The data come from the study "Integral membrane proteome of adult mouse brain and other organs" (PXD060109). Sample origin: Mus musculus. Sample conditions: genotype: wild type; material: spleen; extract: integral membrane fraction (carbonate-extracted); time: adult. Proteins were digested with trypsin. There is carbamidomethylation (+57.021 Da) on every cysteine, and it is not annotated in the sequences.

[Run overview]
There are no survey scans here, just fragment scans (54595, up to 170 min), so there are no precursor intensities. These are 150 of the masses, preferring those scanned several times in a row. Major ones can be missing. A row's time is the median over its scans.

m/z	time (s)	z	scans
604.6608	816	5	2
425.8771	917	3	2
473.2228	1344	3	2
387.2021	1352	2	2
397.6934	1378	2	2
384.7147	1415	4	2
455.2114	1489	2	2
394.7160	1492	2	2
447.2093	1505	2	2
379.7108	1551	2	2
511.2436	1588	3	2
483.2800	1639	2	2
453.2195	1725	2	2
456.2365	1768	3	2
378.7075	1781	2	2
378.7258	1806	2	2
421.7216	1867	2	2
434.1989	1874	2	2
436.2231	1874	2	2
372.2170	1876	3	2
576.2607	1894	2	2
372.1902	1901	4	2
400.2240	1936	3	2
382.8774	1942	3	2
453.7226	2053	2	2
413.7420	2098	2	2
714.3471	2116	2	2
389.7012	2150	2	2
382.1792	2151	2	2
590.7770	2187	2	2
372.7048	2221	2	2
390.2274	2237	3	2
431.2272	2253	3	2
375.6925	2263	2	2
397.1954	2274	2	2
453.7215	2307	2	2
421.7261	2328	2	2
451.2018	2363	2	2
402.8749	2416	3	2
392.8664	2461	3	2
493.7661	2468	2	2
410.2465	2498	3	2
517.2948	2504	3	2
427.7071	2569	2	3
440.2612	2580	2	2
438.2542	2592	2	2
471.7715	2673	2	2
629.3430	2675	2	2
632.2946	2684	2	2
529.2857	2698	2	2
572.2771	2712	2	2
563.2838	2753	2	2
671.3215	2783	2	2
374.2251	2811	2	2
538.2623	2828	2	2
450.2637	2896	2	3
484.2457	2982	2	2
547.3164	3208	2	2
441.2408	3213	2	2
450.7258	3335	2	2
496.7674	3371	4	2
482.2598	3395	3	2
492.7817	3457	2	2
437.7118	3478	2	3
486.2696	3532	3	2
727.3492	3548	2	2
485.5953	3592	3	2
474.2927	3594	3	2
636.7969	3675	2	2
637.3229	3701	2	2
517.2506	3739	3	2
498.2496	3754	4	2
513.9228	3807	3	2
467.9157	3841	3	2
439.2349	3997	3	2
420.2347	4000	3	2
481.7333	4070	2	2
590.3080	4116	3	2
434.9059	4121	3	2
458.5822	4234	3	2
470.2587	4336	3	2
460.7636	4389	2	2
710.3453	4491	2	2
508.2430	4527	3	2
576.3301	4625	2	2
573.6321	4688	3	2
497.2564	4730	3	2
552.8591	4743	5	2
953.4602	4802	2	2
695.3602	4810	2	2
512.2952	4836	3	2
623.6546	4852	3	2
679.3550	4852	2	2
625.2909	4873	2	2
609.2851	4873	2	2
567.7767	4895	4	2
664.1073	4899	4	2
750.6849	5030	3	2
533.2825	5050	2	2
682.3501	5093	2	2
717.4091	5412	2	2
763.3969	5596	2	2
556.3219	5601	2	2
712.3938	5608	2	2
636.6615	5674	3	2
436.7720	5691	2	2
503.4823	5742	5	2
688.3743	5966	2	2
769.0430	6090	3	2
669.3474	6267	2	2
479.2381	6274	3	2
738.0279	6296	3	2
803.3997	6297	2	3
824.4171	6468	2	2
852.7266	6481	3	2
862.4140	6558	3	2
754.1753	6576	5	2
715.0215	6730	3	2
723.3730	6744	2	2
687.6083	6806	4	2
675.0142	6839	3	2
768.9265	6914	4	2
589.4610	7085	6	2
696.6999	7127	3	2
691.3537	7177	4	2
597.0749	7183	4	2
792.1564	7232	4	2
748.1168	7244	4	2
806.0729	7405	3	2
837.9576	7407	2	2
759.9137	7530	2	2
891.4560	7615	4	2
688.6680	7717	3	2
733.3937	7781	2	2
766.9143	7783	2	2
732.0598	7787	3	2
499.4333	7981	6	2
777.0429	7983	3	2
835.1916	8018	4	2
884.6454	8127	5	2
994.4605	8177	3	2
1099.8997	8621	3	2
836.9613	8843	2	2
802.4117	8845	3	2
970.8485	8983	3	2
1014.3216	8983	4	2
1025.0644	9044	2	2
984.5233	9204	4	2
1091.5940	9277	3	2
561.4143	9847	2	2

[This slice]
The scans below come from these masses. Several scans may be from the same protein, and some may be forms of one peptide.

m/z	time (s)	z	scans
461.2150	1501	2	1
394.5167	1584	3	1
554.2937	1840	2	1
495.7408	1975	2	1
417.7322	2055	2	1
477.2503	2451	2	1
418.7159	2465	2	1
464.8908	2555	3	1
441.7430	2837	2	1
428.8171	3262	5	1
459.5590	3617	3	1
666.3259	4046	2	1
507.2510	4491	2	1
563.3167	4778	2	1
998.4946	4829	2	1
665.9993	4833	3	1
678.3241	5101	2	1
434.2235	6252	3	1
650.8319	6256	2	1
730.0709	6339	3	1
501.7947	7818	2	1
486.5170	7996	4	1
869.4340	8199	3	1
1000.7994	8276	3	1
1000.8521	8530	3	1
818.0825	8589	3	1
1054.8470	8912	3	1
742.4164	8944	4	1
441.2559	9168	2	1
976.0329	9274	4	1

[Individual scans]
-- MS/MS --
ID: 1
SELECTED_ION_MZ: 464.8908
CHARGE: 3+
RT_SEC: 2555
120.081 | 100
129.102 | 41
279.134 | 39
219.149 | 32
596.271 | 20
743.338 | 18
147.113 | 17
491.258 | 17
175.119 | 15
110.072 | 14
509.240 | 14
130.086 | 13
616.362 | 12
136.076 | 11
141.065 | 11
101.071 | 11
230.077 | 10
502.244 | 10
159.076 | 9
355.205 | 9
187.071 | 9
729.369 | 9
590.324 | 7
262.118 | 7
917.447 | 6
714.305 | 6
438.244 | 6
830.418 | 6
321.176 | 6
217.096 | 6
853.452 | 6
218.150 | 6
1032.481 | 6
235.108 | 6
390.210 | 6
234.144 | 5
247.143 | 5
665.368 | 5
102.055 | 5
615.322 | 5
Candidate sequences:
#1 VFNDSTNIM(ox)HAK [99%]
Peak assignments:
120.081 → imm F
129.102 → y1-H2O
219.149 → a2
147.113 → y1
110.072 → imm H
130.086 → y1-NH3
230.077 → internal ND
502.244 → y4
355.205 → y3
729.369 → y6
262.118 → internal FN
917.447 → y8
438.244 → y4-CH4SO
830.418 → y7
853.452 → y8-CH4SO
218.150 → y2
1032.481 → y9
247.143 → b2
665.368 → y6-CH4SO
615.322 → y5
Another precursor seems to contribute: ADFSGMSSK, 2+, precursor 465.21. Ions: b2 187.071, y2 234.144, y3 321.176, y5 509.240, y6 596.271, y7 743.338

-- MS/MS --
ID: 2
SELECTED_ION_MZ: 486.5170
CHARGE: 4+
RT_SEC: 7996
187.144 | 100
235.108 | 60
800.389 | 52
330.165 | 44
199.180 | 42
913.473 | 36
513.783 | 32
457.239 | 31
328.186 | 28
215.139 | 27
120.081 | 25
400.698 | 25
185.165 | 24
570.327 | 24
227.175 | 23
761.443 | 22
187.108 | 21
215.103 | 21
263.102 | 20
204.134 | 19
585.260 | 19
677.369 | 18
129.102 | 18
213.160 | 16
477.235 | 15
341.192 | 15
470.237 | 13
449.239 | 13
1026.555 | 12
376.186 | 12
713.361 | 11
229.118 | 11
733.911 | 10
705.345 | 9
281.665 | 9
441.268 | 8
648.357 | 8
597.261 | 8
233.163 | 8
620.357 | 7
Candidate sequences:
#1 TLDFIDVLLLSKDEHGK [99%]
Peak assignments:
187.144 → a2
235.108 → internal DF-CO
800.389 → y7
330.165 → b3
199.180 → internal LL-CO
913.473 → y8
513.783 → y9(2+)
457.239 → y8(2+)
328.186 → internal IDV
215.139 → b2
120.081 → imm F
400.698 → y7(2+)
185.165 → internal VL-CO
570.327 → y10(2+)
227.175 → internal LL
187.108 → y2-NH3
215.103 → internal DV
263.102 → internal DF
204.134 → y2
585.260 → y5
677.369 → y12(2+)
129.102 → y1-H2O
213.160 → internal VL
477.235 → b4
341.192 → y3
470.237 → y4
449.239 → a4
1026.555 → y9
376.186 → internal LDF
713.361 → y6
229.118 → internal LD
733.911 → y13(2+)
705.345 → b6
441.268 → internal IDVL
648.357 → precursor(3+)

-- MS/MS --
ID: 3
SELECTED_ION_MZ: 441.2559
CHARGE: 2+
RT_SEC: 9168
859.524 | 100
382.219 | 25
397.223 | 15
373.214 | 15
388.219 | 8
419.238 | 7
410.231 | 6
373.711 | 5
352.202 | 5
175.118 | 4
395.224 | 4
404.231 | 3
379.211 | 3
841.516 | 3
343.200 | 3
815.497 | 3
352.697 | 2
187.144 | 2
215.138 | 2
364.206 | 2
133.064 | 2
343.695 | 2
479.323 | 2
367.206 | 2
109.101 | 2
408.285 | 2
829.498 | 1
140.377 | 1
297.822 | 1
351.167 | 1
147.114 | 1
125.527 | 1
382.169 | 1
Candidate sequences: no reliable match

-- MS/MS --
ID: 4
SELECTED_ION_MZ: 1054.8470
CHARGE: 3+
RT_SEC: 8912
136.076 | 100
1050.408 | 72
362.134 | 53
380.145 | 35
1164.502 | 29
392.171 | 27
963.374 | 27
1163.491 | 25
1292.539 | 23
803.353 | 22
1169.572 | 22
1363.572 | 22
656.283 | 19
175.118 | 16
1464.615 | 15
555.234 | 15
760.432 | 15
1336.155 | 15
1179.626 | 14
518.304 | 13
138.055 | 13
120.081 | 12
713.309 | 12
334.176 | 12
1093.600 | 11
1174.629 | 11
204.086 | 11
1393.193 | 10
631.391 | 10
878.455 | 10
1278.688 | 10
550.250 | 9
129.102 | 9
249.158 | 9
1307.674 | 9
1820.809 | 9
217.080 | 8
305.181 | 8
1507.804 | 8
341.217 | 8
Candidate sequences:
#1 DTYIGYLPLAHVLELTAEISCFTYGCR [99%]
Peak assignments:
136.076 → imm Y
1050.408 → y8
362.134 → b3-H2O
380.145 → b3
1164.502 → y9 13C
392.171 → y3
963.374 → y7
1163.491 → y9
1292.539 → y10
803.353 → y6
1363.572 → y11
656.283 → y5
175.118 → y1
1464.615 → y12
555.234 → y4
518.304 → internal PLAHV
120.081 → imm F
713.309 → b6
334.176 → internal YIG
631.391 → internal PLAHVL
550.250 → b5
217.080 → b2

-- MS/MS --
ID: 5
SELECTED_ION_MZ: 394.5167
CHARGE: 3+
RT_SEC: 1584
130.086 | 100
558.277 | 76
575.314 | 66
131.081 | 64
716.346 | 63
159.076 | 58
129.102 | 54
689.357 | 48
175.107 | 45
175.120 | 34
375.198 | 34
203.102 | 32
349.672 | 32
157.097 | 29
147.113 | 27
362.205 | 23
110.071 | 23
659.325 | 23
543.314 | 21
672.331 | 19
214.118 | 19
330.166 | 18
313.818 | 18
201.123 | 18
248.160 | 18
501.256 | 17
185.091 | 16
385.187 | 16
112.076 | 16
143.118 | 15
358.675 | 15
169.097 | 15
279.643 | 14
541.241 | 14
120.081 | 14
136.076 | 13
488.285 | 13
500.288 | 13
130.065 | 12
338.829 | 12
Candidate sequences: not identified

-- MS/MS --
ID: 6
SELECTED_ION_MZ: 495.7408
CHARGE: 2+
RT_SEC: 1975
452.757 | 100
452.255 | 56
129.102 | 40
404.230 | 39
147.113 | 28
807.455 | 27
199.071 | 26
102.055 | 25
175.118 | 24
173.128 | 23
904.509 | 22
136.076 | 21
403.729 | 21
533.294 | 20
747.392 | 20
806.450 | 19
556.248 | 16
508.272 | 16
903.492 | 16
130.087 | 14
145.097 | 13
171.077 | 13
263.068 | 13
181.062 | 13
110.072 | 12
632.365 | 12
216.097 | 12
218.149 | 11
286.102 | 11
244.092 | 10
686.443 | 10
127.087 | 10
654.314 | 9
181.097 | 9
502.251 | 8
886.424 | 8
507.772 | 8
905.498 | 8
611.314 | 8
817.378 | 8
Candidate sequences:
#1 NEDVSEVAK [99%]
Peak assignments:
129.102 → y1-H2O
147.113 → y1
102.055 → imm E
533.294 → y5
747.392 → y7
130.087 → y1-NH3
632.365 → y6
216.097 → a2
218.149 → y2
244.092 → b2

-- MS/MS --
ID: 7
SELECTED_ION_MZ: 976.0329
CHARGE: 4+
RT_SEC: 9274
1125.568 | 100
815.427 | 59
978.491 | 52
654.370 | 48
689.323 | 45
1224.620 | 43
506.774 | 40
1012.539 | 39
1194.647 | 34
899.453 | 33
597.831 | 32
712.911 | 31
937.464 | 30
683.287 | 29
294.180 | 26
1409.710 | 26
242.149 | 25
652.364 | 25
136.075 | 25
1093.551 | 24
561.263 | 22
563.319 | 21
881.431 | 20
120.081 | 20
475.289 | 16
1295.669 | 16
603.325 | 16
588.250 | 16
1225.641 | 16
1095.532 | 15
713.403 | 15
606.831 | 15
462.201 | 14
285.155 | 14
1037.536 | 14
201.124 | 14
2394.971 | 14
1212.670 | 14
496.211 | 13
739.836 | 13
Candidate sequences:
#1 SPNYVQPLLISIVLQLSQQLSGINAVFYYSTGIFK [90%]
Peak assignments:
1125.568 → y9
815.427 → y7
978.491 → y8
689.323 → b6
1224.620 → y10
1012.539 → b9
1194.647 → b11-H2O
899.453 → b8
294.180 → y2
1409.710 → y12
242.149 → internal LQ
652.364 → y6
136.075 → imm Y
561.263 → b5
120.081 → imm F
1295.669 → y11
462.201 → b4
285.155 → internal GIN
201.124 → internal IS
1212.670 → b11

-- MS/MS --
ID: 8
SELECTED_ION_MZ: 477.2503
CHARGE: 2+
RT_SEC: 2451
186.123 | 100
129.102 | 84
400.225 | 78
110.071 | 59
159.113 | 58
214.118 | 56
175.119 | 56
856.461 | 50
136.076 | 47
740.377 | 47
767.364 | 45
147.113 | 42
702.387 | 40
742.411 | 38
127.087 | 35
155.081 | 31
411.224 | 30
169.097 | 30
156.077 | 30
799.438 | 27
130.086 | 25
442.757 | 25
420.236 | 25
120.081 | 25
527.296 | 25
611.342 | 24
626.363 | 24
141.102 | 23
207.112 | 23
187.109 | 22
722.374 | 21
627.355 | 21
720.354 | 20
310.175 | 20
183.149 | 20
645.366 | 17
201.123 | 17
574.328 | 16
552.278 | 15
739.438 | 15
Candidate sequences:
#1 NVETVTYK [99%]
Peak assignments:
186.123 → a2
129.102 → y1-H2O
214.118 → b2
136.076 → imm Y
740.377 → y6
147.113 → y1
411.224 → y3
130.086 → y1-NH3
611.342 → y5
722.374 → y6-H2O
310.175 → y2

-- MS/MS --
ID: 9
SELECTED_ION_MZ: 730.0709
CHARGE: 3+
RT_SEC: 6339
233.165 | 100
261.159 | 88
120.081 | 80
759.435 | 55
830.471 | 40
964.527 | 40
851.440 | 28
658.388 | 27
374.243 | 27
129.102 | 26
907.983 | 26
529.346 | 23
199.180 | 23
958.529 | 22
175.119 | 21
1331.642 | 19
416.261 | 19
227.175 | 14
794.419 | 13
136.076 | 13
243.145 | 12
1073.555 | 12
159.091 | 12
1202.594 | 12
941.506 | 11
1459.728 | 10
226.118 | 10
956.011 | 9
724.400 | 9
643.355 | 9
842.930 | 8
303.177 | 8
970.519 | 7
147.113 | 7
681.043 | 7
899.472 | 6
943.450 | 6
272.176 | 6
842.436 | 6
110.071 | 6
Candidate sequences:
#1 FLLINKKEEDQATEILQR [99%]
Peak assignments:
233.165 → a2
261.159 → b2
120.081 → imm F
759.435 → y6
830.471 → y7
964.527 → y16(2+)
851.440 → y14(2+)
658.388 → y5
374.243 → b3
907.983 → y15(2+)
529.346 → y4
199.180 → internal LL-CO
958.529 → y8
175.119 → y1
1331.642 → y11
416.261 → y3
227.175 → internal LL
794.419 → y13(2+)
243.145 → internal NK
1073.555 → y9
1202.594 → y10
941.506 → y8-NH3
1459.728 → y12
956.011 → y16-NH3(2+)
724.400 → precursor-NH3(3+)
643.355 → y16(3+)
842.930 → y14-NH3(2+)
303.177 → y2
681.043 → y17(3+)
899.472 → y15-NH3(2+)
842.436 → y14-H2O(2+)

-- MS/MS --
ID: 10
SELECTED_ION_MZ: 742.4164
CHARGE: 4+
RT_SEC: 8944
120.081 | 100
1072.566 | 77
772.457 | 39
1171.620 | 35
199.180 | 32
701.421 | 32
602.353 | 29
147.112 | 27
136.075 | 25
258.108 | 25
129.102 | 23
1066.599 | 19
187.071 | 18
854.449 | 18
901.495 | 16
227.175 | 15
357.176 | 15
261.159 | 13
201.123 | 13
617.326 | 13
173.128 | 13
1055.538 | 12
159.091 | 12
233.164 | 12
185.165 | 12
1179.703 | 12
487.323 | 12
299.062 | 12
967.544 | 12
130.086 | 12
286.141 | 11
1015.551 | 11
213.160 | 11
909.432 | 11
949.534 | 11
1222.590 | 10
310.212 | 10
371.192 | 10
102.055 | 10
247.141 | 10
Candidate sequences:
#1 LITVNTPDLVLFVGEALVGNEAVDQLVK [99%]
Peak assignments:
120.081 → imm F
1072.566 → y10
772.457 → y7
1171.620 → y11
199.180 → a2
701.421 → y6
602.353 → y5
147.112 → y1
258.108 → internal GEA
129.102 → y1-H2O
1066.599 → b10
187.071 → internal GE
854.449 → b8
901.495 → y8
227.175 → b2
357.176 → internal DQL
261.159 → internal LF
201.123 → internal TV
173.128 → internal TV-CO
1055.538 → y10-NH3
233.164 → internal LF-CO
185.165 → internal LV-CO
1179.703 → b11
487.323 → y4
967.544 → b9
130.086 → y1-NH3
286.141 → internal VGE
1015.551 → y9
213.160 → internal LV
949.534 → b9-H2O
310.212 → b3-H2O
371.192 → internal GEAL
102.055 → imm E

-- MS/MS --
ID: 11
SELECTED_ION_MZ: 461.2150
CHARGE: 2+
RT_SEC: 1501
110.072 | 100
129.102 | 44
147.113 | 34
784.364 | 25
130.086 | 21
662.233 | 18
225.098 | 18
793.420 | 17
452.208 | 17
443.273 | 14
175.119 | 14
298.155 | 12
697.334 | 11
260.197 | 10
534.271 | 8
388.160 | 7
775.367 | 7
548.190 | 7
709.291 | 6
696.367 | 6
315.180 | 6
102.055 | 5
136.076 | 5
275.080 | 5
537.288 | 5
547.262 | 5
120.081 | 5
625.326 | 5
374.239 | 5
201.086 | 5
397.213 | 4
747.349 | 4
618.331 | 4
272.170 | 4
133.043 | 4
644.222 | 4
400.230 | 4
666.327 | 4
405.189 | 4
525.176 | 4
Candidate sequences:
#1 HSYCNLK [99%]
Peak assignments:
110.072 → imm H
129.102 → y1-H2O
147.113 → y1
784.364 → y6
130.086 → y1-NH3
662.233 → b5
225.098 → b2
452.208 → precursor-H2O(2+)
697.334 → y5
260.197 → y2
534.271 → y4
388.160 → b3
548.190 → b4
136.076 → imm Y
275.080 → internal CN
374.239 → y3
133.043 → imm C(cam)
644.222 → b5-H2O
525.176 → internal SYCN

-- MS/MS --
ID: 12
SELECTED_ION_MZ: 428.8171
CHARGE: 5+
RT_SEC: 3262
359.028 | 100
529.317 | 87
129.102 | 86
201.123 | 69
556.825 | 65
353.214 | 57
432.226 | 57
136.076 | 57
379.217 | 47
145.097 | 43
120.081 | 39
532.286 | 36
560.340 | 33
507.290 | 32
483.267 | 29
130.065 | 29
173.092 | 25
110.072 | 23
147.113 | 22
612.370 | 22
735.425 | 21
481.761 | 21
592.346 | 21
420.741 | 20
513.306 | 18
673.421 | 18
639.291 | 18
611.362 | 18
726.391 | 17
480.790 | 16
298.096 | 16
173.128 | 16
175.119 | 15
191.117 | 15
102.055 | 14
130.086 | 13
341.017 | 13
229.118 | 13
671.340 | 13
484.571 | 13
Candidate sequences:
#1 LKDWQEGGYTVHDKPNPR [90%]
Peak assignments:
432.226 → y7(2+)
136.076 → imm Y
532.286 → y9(2+)
483.267 → y4
110.072 → imm H
481.761 → y8(2+)
611.362 → y5
726.391 → y6
175.119 → y1
102.055 → imm E

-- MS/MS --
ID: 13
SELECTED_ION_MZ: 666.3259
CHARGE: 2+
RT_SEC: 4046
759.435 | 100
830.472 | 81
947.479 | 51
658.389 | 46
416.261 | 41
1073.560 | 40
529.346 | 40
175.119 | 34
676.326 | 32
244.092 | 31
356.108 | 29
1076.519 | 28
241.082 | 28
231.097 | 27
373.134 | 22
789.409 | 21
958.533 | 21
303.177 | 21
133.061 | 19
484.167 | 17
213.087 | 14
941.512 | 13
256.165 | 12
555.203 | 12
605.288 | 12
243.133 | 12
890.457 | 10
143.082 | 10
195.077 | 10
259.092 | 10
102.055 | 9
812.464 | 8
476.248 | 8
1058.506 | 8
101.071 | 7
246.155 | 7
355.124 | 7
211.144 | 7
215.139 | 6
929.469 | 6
Against scan 9, the neutral mass is about 856.55 Da lighter. Shared peaks include scan 9's y2, y3, y4, y5, y6, y7, y8 and y9.
Candidate sequences:
#1 EEDQATEILQR [99%]
Peak assignments:
759.435 → y6
830.472 → y7
658.389 → y5
416.261 → y3
1073.560 → y9
529.346 → y4
175.119 → y1
244.092 → internal DQ
356.108 → b3-H2O
241.082 → b2-H2O
231.097 → a2
373.134 → internal EDQ
958.533 → y8
303.177 → y2
484.167 → b4-H2O
941.512 → y8-NH3
555.203 → b5-H2O
243.133 → internal EI
259.092 → b2
102.055 → a1
812.464 → y7-H2O
101.071 → imm Q
355.124 → internal EDQ-H2O
215.139 → internal EI-CO

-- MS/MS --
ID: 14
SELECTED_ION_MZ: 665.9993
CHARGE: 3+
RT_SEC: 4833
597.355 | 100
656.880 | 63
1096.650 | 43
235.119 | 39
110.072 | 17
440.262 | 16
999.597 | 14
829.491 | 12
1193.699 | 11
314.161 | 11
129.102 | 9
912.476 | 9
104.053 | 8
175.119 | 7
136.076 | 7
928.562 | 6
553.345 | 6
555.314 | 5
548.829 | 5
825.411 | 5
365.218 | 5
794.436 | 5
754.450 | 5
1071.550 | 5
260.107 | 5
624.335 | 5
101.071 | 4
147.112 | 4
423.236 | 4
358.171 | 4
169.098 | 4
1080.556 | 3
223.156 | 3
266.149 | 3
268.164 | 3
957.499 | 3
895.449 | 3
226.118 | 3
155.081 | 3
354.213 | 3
Candidate sequences:
#1 GPAGVELNSMQPVKETPGNA [90%]
Peak assignments:
912.476 → y9
104.053 → imm M
825.411 → b9
624.335 → b7
101.071 → imm Q
358.171 → y4
895.449 → y9-NH3
226.118 → b3
155.081 → b2
Another precursor seems to contribute: HPPAVYLLPPAR, 2+, precursor 665.88. Ions: y1 175.119, b2 235.119, y4 440.262, y5 553.345, y7 829.491, y8 928.562, y9 999.597, y10 1096.650, y11 1193.699

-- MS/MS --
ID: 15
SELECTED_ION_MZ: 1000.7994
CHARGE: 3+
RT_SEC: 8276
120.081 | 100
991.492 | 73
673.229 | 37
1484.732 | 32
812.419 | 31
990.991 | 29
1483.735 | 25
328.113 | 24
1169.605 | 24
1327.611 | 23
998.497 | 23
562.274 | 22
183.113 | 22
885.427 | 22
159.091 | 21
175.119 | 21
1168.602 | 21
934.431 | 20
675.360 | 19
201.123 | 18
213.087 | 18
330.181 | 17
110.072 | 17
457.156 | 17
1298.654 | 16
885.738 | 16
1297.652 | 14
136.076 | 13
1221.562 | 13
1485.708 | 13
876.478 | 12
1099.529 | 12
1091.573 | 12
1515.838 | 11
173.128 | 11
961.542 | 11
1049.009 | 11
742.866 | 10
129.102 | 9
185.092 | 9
Candidate sequences:
#1 VTFPDDETDPDATIWEGLWHICQVR [90%]
Peak assignments:
120.081 → imm F
673.229 → internal PDDETD
1484.732 → y11 13C
812.419 → y6
990.991 → y16(2+)
1483.735 → y11
328.113 → internal PDD
1169.605 → y9 13C
998.497 → y7
562.274 → y4
183.113 → b2-H2O
159.091 → imm W
175.119 → y1
1168.602 → y9
675.360 → y5
201.123 → b2
213.087 → internal PD
330.181 → b3-H2O
110.072 → imm H
457.156 → internal PDDE
1298.654 → y10 13C
1297.652 → y10
173.128 → a2
185.092 → internal PD-CO

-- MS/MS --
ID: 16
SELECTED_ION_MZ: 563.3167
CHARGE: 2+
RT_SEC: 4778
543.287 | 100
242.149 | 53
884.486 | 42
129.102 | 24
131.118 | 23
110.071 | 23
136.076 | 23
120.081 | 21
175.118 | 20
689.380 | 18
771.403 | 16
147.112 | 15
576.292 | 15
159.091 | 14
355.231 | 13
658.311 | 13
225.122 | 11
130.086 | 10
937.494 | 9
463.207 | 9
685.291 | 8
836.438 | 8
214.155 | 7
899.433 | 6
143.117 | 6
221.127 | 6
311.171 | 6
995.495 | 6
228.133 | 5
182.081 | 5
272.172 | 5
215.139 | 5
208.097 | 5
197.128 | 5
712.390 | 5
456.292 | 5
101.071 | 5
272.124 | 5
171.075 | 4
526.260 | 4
Candidate sequences:
#1 IQLLQEEPR [99%]
Peak assignments:
242.149 → b2
884.486 → y7
175.118 → y1
771.403 → y6
355.231 → b3
658.311 → y5
225.122 → b2-NH3
836.438 → b7-H2O
214.155 → a2
272.172 → y2
101.071 → imm Q

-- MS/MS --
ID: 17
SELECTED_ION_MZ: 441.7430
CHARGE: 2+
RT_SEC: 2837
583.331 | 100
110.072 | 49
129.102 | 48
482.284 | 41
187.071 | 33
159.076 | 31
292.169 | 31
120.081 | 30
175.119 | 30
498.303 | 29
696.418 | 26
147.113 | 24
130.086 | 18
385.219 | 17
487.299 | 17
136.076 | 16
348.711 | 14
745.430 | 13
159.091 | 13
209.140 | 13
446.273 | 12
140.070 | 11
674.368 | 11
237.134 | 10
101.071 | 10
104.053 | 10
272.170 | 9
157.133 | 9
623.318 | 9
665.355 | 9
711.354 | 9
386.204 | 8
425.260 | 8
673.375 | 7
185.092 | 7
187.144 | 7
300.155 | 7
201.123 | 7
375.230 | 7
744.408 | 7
Candidate sequences:
#1 DALTGHLR [99%]
Peak assignments:
583.331 → y5
110.072 → imm H
482.284 → y4
187.071 → b2
159.076 → a2
292.169 → y5(2+)
175.119 → y1
696.418 → y6
348.711 → y6(2+)
425.260 → y3
300.155 → b3

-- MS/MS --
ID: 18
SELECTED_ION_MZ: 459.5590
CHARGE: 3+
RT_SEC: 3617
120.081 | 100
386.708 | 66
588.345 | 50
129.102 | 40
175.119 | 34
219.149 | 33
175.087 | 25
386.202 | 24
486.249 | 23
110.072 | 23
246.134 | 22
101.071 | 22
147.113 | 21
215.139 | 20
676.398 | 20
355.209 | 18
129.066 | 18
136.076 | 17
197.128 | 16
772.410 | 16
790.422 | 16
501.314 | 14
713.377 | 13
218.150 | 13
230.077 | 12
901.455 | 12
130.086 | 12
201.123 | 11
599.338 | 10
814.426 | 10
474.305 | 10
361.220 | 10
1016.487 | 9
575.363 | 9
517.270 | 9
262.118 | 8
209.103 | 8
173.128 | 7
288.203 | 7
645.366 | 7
Relative to scan 1, this peptide measures about 16.00 Da lighter. The peaks in common include scan 1's y1, y2 and y3. Shifted by that mass: scan 1's y4 to 486.249, y5 to 599.338, y6 to 713.377, y7 to 814.426, y8 to 901.455.
Candidate sequences:
#1 VFNDSTNIMHAK [99%]
Peak assignments:
120.081 → imm F
129.102 → y1-H2O
219.149 → a2
486.249 → y4
110.072 → imm H
147.113 → y1
355.209 → y3
713.377 → y6
218.150 → y2
901.455 → y8
130.086 → y1-NH3
201.123 → y2-NH3
599.338 → y5
814.426 → y7
1016.487 → y9

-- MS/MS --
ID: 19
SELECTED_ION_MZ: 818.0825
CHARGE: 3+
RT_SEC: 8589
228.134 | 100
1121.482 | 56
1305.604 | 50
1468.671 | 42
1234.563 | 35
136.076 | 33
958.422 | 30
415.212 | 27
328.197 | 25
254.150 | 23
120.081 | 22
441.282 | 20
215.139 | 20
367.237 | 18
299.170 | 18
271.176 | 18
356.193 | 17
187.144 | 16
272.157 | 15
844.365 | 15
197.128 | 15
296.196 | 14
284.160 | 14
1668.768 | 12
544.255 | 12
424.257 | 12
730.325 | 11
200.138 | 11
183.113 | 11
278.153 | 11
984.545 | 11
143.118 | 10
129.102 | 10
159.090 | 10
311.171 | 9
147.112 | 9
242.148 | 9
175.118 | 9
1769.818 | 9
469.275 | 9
Candidate sequences:
#1 GGLAGLTLTSLYALYNNWEHMK [99%]
Peak assignments:
228.134 → b3
1121.482 → y8
1305.604 → y10
1468.671 → y11
1234.563 → y9
136.076 → imm Y
958.422 → y7
415.212 → y3
328.197 → a5
441.282 → a6
215.139 → internal LT
299.170 → b4
271.176 → a4
356.193 → b5
187.144 → internal LT-CO
844.365 → y6
197.128 → internal LT-H2O
1668.768 → y13
544.255 → y4
730.325 → y5
200.138 → a3
278.153 → y2
129.102 → y1-H2O
159.090 → imm W
147.112 → y1
242.148 → internal GLA
1769.818 → y14
469.275 → b6

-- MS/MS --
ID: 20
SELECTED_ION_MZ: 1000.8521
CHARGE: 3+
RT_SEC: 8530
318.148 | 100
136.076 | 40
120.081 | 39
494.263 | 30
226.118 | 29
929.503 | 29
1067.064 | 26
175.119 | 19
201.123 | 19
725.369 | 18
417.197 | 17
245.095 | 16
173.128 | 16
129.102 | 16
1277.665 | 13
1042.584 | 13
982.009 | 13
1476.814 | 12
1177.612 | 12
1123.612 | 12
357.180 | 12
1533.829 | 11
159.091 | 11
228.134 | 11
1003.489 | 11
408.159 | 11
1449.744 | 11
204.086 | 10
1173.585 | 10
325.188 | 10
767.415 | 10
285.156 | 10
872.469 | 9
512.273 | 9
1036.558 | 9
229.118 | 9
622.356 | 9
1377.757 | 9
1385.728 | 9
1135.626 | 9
Candidate sequences:
#1 LLIGIFCGLCTGFVPM(ox)YIGEVSPTALR [60%]
Peak assignments:
136.076 → imm Y
120.081 → imm F
929.503 → y9
175.119 → y1
725.369 → y13(2+)
1042.584 → y10
408.159 → internal PM(ox)Y
1449.744 → y13
872.469 → y8
Another precursor seems to contribute: SITDIINIGIGGSDLGPLMVTEALKPYSK, 3+, precursor 1001.54. Ions: b2 201.123, b4 417.197, y4 494.263, y5 622.356, y9 1036.558, y10 1135.626, y13 1476.814, y14 1533.829

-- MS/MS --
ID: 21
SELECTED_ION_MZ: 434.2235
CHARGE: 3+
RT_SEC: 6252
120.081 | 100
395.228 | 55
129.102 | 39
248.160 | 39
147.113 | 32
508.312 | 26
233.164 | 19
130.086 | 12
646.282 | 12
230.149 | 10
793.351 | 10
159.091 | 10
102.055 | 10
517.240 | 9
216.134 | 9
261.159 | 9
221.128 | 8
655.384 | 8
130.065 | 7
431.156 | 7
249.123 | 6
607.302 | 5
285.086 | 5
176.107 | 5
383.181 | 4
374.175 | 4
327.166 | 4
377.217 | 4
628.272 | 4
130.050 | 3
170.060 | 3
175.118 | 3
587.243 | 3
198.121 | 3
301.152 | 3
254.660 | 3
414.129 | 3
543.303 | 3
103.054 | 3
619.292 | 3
Candidate sequences:
#1 SKWDEFIFTK [99%]
Peak assignments:
120.081 → imm F
395.228 → y3
129.102 → y1-H2O
248.160 → y2
147.113 → y1
508.312 → y4
233.164 → internal FI-CO
130.086 → y1-NH3
646.282 → b5
230.149 → y2-H2O
793.351 → b6
159.091 → imm W
102.055 → imm E
517.240 → b4
216.134 → b2
261.159 → internal FI
221.128 → internal FT-CO
655.384 → y5
431.156 → internal WDE
249.123 → internal FT
377.217 → y3-H2O
628.272 → b5-H2O
254.660 → y4(2+)

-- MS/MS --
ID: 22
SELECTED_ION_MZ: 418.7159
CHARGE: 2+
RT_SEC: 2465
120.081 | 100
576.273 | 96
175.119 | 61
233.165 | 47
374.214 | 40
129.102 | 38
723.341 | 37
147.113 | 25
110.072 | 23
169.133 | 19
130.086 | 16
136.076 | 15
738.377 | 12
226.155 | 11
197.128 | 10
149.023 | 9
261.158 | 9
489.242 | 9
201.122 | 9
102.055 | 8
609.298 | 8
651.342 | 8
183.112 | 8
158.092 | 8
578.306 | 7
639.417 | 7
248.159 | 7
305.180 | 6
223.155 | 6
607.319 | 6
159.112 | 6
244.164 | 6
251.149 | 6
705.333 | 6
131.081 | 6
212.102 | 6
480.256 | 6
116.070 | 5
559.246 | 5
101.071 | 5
Candidate sequences:
#1 LFSDAQR [90%]
Peak assignments:
120.081 → imm F
576.273 → y5
175.119 → y1
233.165 → a2
374.214 → y3
723.341 → y6
261.158 → b2
489.242 → y4
158.092 → y1-NH3
705.333 → y6-H2O
559.246 → y5-NH3
101.071 → imm Q

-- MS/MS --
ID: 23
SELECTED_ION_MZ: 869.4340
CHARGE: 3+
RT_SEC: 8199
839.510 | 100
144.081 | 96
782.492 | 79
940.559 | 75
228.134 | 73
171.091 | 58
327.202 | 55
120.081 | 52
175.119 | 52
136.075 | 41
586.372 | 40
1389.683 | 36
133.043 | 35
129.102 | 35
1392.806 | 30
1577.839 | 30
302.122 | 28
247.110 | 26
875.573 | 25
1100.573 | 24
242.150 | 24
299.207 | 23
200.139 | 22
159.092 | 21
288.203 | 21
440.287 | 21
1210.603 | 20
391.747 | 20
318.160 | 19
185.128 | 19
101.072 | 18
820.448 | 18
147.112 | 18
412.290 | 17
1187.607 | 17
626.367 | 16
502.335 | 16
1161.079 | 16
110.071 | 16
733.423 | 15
Candidate sequences:
#1 GGLVLWCFQGVSDSCTGPVNALIR [99%]
Peak assignments:
839.510 → y8
782.492 → y7
940.559 → y9
228.134 → b3
327.202 → b4
120.081 → imm F
175.119 → y1
586.372 → y5
1389.683 → y13
133.043 → imm C(cam)
299.207 → a4
200.139 → a3
159.092 → imm W
288.203 → y2
440.287 → b5
391.747 → y7(2+)
185.128 → internal AL
101.072 → imm Q
412.290 → a5
1187.607 → y11
626.367 → b6

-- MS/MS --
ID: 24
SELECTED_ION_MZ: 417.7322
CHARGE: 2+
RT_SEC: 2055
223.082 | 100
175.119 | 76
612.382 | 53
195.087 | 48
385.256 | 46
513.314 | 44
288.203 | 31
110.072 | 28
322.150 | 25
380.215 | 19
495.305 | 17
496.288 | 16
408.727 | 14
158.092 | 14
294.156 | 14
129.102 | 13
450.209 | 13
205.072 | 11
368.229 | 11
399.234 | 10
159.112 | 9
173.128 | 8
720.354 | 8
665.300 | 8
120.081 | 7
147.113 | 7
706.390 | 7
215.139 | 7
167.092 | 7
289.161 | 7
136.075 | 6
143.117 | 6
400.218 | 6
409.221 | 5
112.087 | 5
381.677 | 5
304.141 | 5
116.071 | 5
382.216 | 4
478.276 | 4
Candidate sequences:
#1 (fo)-GHVQPIR [90%]
Peak assignments:
223.082 → b2
175.119 → y1
612.382 → y5
195.087 → a2
385.256 → y3
513.314 → y4
288.203 → y2
110.072 → imm H
322.150 → b3
495.305 → y4-H2O
496.288 → y4-NH3
408.727 → precursor-H2O(2+)
158.092 → y1-NH3
294.156 → a3
450.209 → b4
205.072 → b2-H2O
368.229 → y3-NH3
409.221 → precursor-NH3(2+)
112.087 → imm R-NH3
304.141 → b3-H2O

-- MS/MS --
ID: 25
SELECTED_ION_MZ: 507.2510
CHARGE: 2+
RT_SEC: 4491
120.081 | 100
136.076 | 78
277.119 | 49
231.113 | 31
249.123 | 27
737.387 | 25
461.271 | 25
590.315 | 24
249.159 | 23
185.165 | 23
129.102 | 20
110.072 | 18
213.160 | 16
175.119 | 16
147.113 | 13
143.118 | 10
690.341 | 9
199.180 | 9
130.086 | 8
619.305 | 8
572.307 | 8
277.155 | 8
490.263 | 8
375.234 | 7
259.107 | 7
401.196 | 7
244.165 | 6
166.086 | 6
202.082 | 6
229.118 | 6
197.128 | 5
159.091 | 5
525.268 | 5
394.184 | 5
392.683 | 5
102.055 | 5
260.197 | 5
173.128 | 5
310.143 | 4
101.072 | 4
Candidate sequences:
#1 EFFESNIK [99%]
Peak assignments:
120.081 → imm F
277.119 → b2
249.123 → a2
737.387 → y6
461.271 → y4
590.315 → y5
129.102 → y1-H2O
147.113 → y1
130.086 → y1-NH3
572.307 → y5-H2O
259.107 → b2-H2O
202.082 → internal SN
102.055 → a1
260.197 → y2
Another precursor seems to contribute: HKWNDFAEDSLR, 3+, precursor 506.58. Ions: y1 175.119, y3 375.234, y4 490.263, y5 619.305, y6 690.341

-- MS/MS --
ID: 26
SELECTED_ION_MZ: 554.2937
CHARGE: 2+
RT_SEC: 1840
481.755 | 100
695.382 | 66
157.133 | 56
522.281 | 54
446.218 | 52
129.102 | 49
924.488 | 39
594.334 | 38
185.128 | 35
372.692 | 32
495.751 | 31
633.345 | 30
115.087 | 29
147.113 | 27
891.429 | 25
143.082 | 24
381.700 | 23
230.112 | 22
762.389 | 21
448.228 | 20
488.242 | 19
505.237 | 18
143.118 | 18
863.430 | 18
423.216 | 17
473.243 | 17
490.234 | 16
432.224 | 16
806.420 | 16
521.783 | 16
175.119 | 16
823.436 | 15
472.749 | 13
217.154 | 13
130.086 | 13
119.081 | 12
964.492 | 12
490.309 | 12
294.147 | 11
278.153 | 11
Candidate sequences:
#1 RYQGKEEVV [98%]
Peak assignments:
446.218 → b7(2+)
372.692 → b6-H2O(2+)
495.751 → b8(2+)
633.345 → b5
891.429 → b7
381.700 → b6(2+)
762.389 → b6
448.228 → b3
217.154 → y2
Another precursor seems to contribute: ALTQTGGPHVK, 2+, precursor 554.81. Ions: y1 147.113, b2 185.128, y6 594.334, y7 695.382, y8 823.436, b9 863.430, y9 924.488

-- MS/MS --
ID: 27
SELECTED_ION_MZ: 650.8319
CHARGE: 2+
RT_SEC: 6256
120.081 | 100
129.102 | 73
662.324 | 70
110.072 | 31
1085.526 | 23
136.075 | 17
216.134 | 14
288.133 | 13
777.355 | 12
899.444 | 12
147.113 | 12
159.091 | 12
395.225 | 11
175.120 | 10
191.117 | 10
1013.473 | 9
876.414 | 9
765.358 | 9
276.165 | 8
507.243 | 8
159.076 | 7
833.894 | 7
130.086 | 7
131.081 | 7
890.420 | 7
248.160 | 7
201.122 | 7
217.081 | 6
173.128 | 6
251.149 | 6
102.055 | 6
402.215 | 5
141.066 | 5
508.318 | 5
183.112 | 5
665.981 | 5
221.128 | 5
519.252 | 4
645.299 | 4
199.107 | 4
The same neutral mass as scan 21, at another charge and at about the same time. The peaks in common include scan 21's b2, y1, y2, y3 and y4.
Candidate sequences:
#1 SKWDEFIFTK [99%]
Peak assignments:
120.081 → imm F
129.102 → y1-H2O
1085.526 → y8
216.134 → b2
899.444 → y7
147.113 → y1
159.091 → imm W
395.225 → y3
130.086 → y1-NH3
248.160 → y2
102.055 → imm E
402.215 → b3
508.318 → y4
199.107 → b2-NH3

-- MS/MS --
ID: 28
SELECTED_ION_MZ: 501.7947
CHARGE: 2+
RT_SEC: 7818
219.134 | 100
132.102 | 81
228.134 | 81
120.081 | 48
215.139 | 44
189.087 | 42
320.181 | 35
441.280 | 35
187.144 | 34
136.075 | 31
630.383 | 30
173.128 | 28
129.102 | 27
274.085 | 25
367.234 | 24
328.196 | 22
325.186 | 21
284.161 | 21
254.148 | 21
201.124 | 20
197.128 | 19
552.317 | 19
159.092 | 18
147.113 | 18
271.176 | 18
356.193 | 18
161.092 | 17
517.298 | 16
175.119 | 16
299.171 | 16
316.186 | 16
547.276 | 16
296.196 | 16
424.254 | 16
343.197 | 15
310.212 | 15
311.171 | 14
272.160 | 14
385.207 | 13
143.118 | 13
Against scan 19, the neutral mass is about 1449.65 Da lighter. Shared peaks include that scan's b3, b4 and b5.
Candidate sequences:
#1 GGLAGLTLTSL [99%]
Peak assignments:
219.134 → y2
132.102 → y1
228.134 → b3
320.181 → y3
328.196 → a5
254.148 → internal GLT-H2O
201.124 → y2-H2O
552.317 → b7-H2O
271.176 → a4
356.193 → b5
299.171 → b4
316.186 → internal TLT
343.197 → internal AGLT
272.160 → internal GLT

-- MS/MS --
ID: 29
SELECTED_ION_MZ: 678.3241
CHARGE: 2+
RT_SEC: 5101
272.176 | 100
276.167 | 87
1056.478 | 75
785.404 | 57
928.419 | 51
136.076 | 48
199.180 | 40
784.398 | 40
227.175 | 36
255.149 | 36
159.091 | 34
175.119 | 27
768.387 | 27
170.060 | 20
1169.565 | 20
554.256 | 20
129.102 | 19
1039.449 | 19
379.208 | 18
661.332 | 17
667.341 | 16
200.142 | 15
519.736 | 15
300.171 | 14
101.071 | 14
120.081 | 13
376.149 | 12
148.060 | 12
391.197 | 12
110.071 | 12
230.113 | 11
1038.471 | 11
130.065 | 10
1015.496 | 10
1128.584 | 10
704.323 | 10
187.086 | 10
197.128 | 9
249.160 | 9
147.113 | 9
Candidate sequences:
#1 WIQCTLYDTR [99%]
Peak assignments:
272.176 → a2
276.167 → y2
1056.478 → y8
928.419 → y7
136.076 → imm Y
159.091 → imm W
175.119 → y1
768.387 → y6
1169.565 → y9
554.256 → y4
1039.449 → y8-NH3
667.341 → y5
519.736 → y8-H2O(2+)
300.171 → b2
101.071 → imm Q
391.197 → y3
1038.471 → y8-H2O

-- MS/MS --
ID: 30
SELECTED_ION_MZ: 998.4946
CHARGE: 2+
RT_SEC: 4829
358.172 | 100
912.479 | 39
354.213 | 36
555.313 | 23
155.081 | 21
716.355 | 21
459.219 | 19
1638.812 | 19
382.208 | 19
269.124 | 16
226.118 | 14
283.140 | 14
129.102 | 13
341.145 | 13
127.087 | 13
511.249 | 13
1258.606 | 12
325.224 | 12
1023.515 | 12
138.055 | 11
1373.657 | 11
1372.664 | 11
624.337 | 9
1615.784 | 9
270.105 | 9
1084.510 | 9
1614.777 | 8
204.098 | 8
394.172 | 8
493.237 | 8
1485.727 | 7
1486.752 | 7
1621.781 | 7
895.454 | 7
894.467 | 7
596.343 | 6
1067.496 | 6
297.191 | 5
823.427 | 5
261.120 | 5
The same neutral mass as scan 14, at another charge and at about the same time. Recurring here: that scan's b2, b3, b7, y4 and y9.
Candidate sequences:
#1 GPAGVELNSMQPVKETPGNA [99%]
Peak assignments:
358.172 → y4
912.479 → y9
354.213 → a5
555.313 → internal PVKET
155.081 → b2
716.355 → y7
459.219 → y5
1638.812 → b16
382.208 → b5
269.124 → internal PGN
226.118 → b3
283.140 → b4
341.145 → y4-NH3
127.087 → a2
511.249 → b6
1258.606 → y12
325.224 → internal PVK
1023.515 → y10-NH3
624.337 → b7
1615.784 → y15 13C
1084.510 → b11
1614.777 → y15
204.098 → y2
493.237 → b6-H2O
1485.727 → y14
1621.781 → b16-NH3
895.454 → y9-NH3
894.467 → y9-H2O
596.343 → a7
261.120 → y3

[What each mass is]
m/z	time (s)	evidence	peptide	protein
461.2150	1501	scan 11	HSYCNLK	Marveld1
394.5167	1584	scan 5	unassigned	-
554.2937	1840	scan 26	RYQGKEEVV	Marveld1
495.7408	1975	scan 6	NEDVSEVAK	Slc6a4
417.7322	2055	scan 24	(fo)-GHVQPIR	Rps26
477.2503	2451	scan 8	NVETVTYK	Arf6 (or a close relative)
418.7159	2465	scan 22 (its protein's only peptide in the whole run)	LFSDAQR	Abca1 (rests on one peptide)
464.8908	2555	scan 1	VFNDSTNIM(ox)HAK	Cyp4f3
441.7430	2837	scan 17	DALTGHLR	Ikzf1 (or a close relative)
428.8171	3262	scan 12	LKDWQEGGYTVHDKPNPR	Acsl4
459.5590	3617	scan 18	VFNDSTNIMHAK	Cyp4f3
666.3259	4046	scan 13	EEDQATEILQR	Slc2a3
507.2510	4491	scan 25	EFFESNIK	Tspan14
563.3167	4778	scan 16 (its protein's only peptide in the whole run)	IQLLQEEPR	Pde4dip (rests on one peptide)
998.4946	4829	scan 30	GPAGVELNSMQPVKETPGNA	Slc2a3
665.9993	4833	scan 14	GPAGVELNSMQPVKETPGNA	Slc2a3
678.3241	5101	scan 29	WIQCTLYDTR	Cldn13
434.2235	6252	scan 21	SKWDEFIFTK	Tspan14
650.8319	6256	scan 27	SKWDEFIFTK	Tspan14
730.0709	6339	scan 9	FLLINKKEEDQATEILQR	Slc2a3
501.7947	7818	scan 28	GGLAGLTLTSL	Timm23
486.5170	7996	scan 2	TLDFIDVLLLSKDEHGK	Cyp4f3
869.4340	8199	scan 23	GGLVLWCFQGVSDSCTGPVNALIR	Srpra
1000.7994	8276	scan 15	VTFPDDETDPDATIWEGLWHICQVR	Cldn13
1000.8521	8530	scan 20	LLIGIFCGLCTGFVPM(ox)YIGEVSPTALR (uncertain)	Slc2a3, if the peptide is right
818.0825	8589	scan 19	GGLAGLTLTSLYALYNNWEHMK	a variant or close relative of Timm23
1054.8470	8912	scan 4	DTYIGYLPLAHVLELTAEISCFTYGCR	Acsl4
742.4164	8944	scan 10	LITVNTPDLVLFVGEALVGNEAVDQLVK	Srpra
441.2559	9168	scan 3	unassigned	-
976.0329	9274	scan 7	SPNYVQPLLISIVLQLSQQLSGINAVFYYSTGIFK	Slc2a3

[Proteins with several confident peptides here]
- Scans 1, 2 and 18: 2 peptides of Cytochrome P450 4F3 (Cyp4f3, Q99N16). These scans cover residues 166-177 and 295-311 of its 524 residues.
- Scans 4 and 12: 2 peptides of Long-chain-fatty-acid--CoA ligase 4 (Acsl4, Q9QUJ7). These scans cover residues 313-339 and 499-516 of its 711 residues.
- Scans 7, 9, 13, 14 and 30: 4 peptides of Solute carrier family 2, facilitated glucose transporter member 3 (Slc2a3, P32037). These scans cover residues 211-228, 263-297 and 474-493 of its 493 residues. Scan 20 may belong here too.
- Scans 10 and 23: 2 peptides of Signal recognition particle receptor subunit alpha (Srpra, Q9DBG7). These scans cover residues 11-34 and 536-563 of its 636 residues.
- Scans 11 and 26: 2 peptides of MARVEL domain-containing protein 1 (Marveld1, Q7TQJ1). These scans cover residues 123-129 and 165-173 of its 173 residues.
- Scans 15 and 29: 2 peptides of Claudin-13 (Cldn13, Q9Z0S4). These scans cover residues 32-56 and 60-69 of its 211 residues.
- Scans 19 and 28: 2 peptides of Mitochondrial import inner membrane translocase subunit Tim23 (Timm23, Q9WTQ8) or of its close relatives.
- Scans 21, 25 and 27: 2 peptides of Tetraspanin-14 (Tspan14, Q8QZY6). These scans cover residues 125-132 and 210-219 of its 270 residues.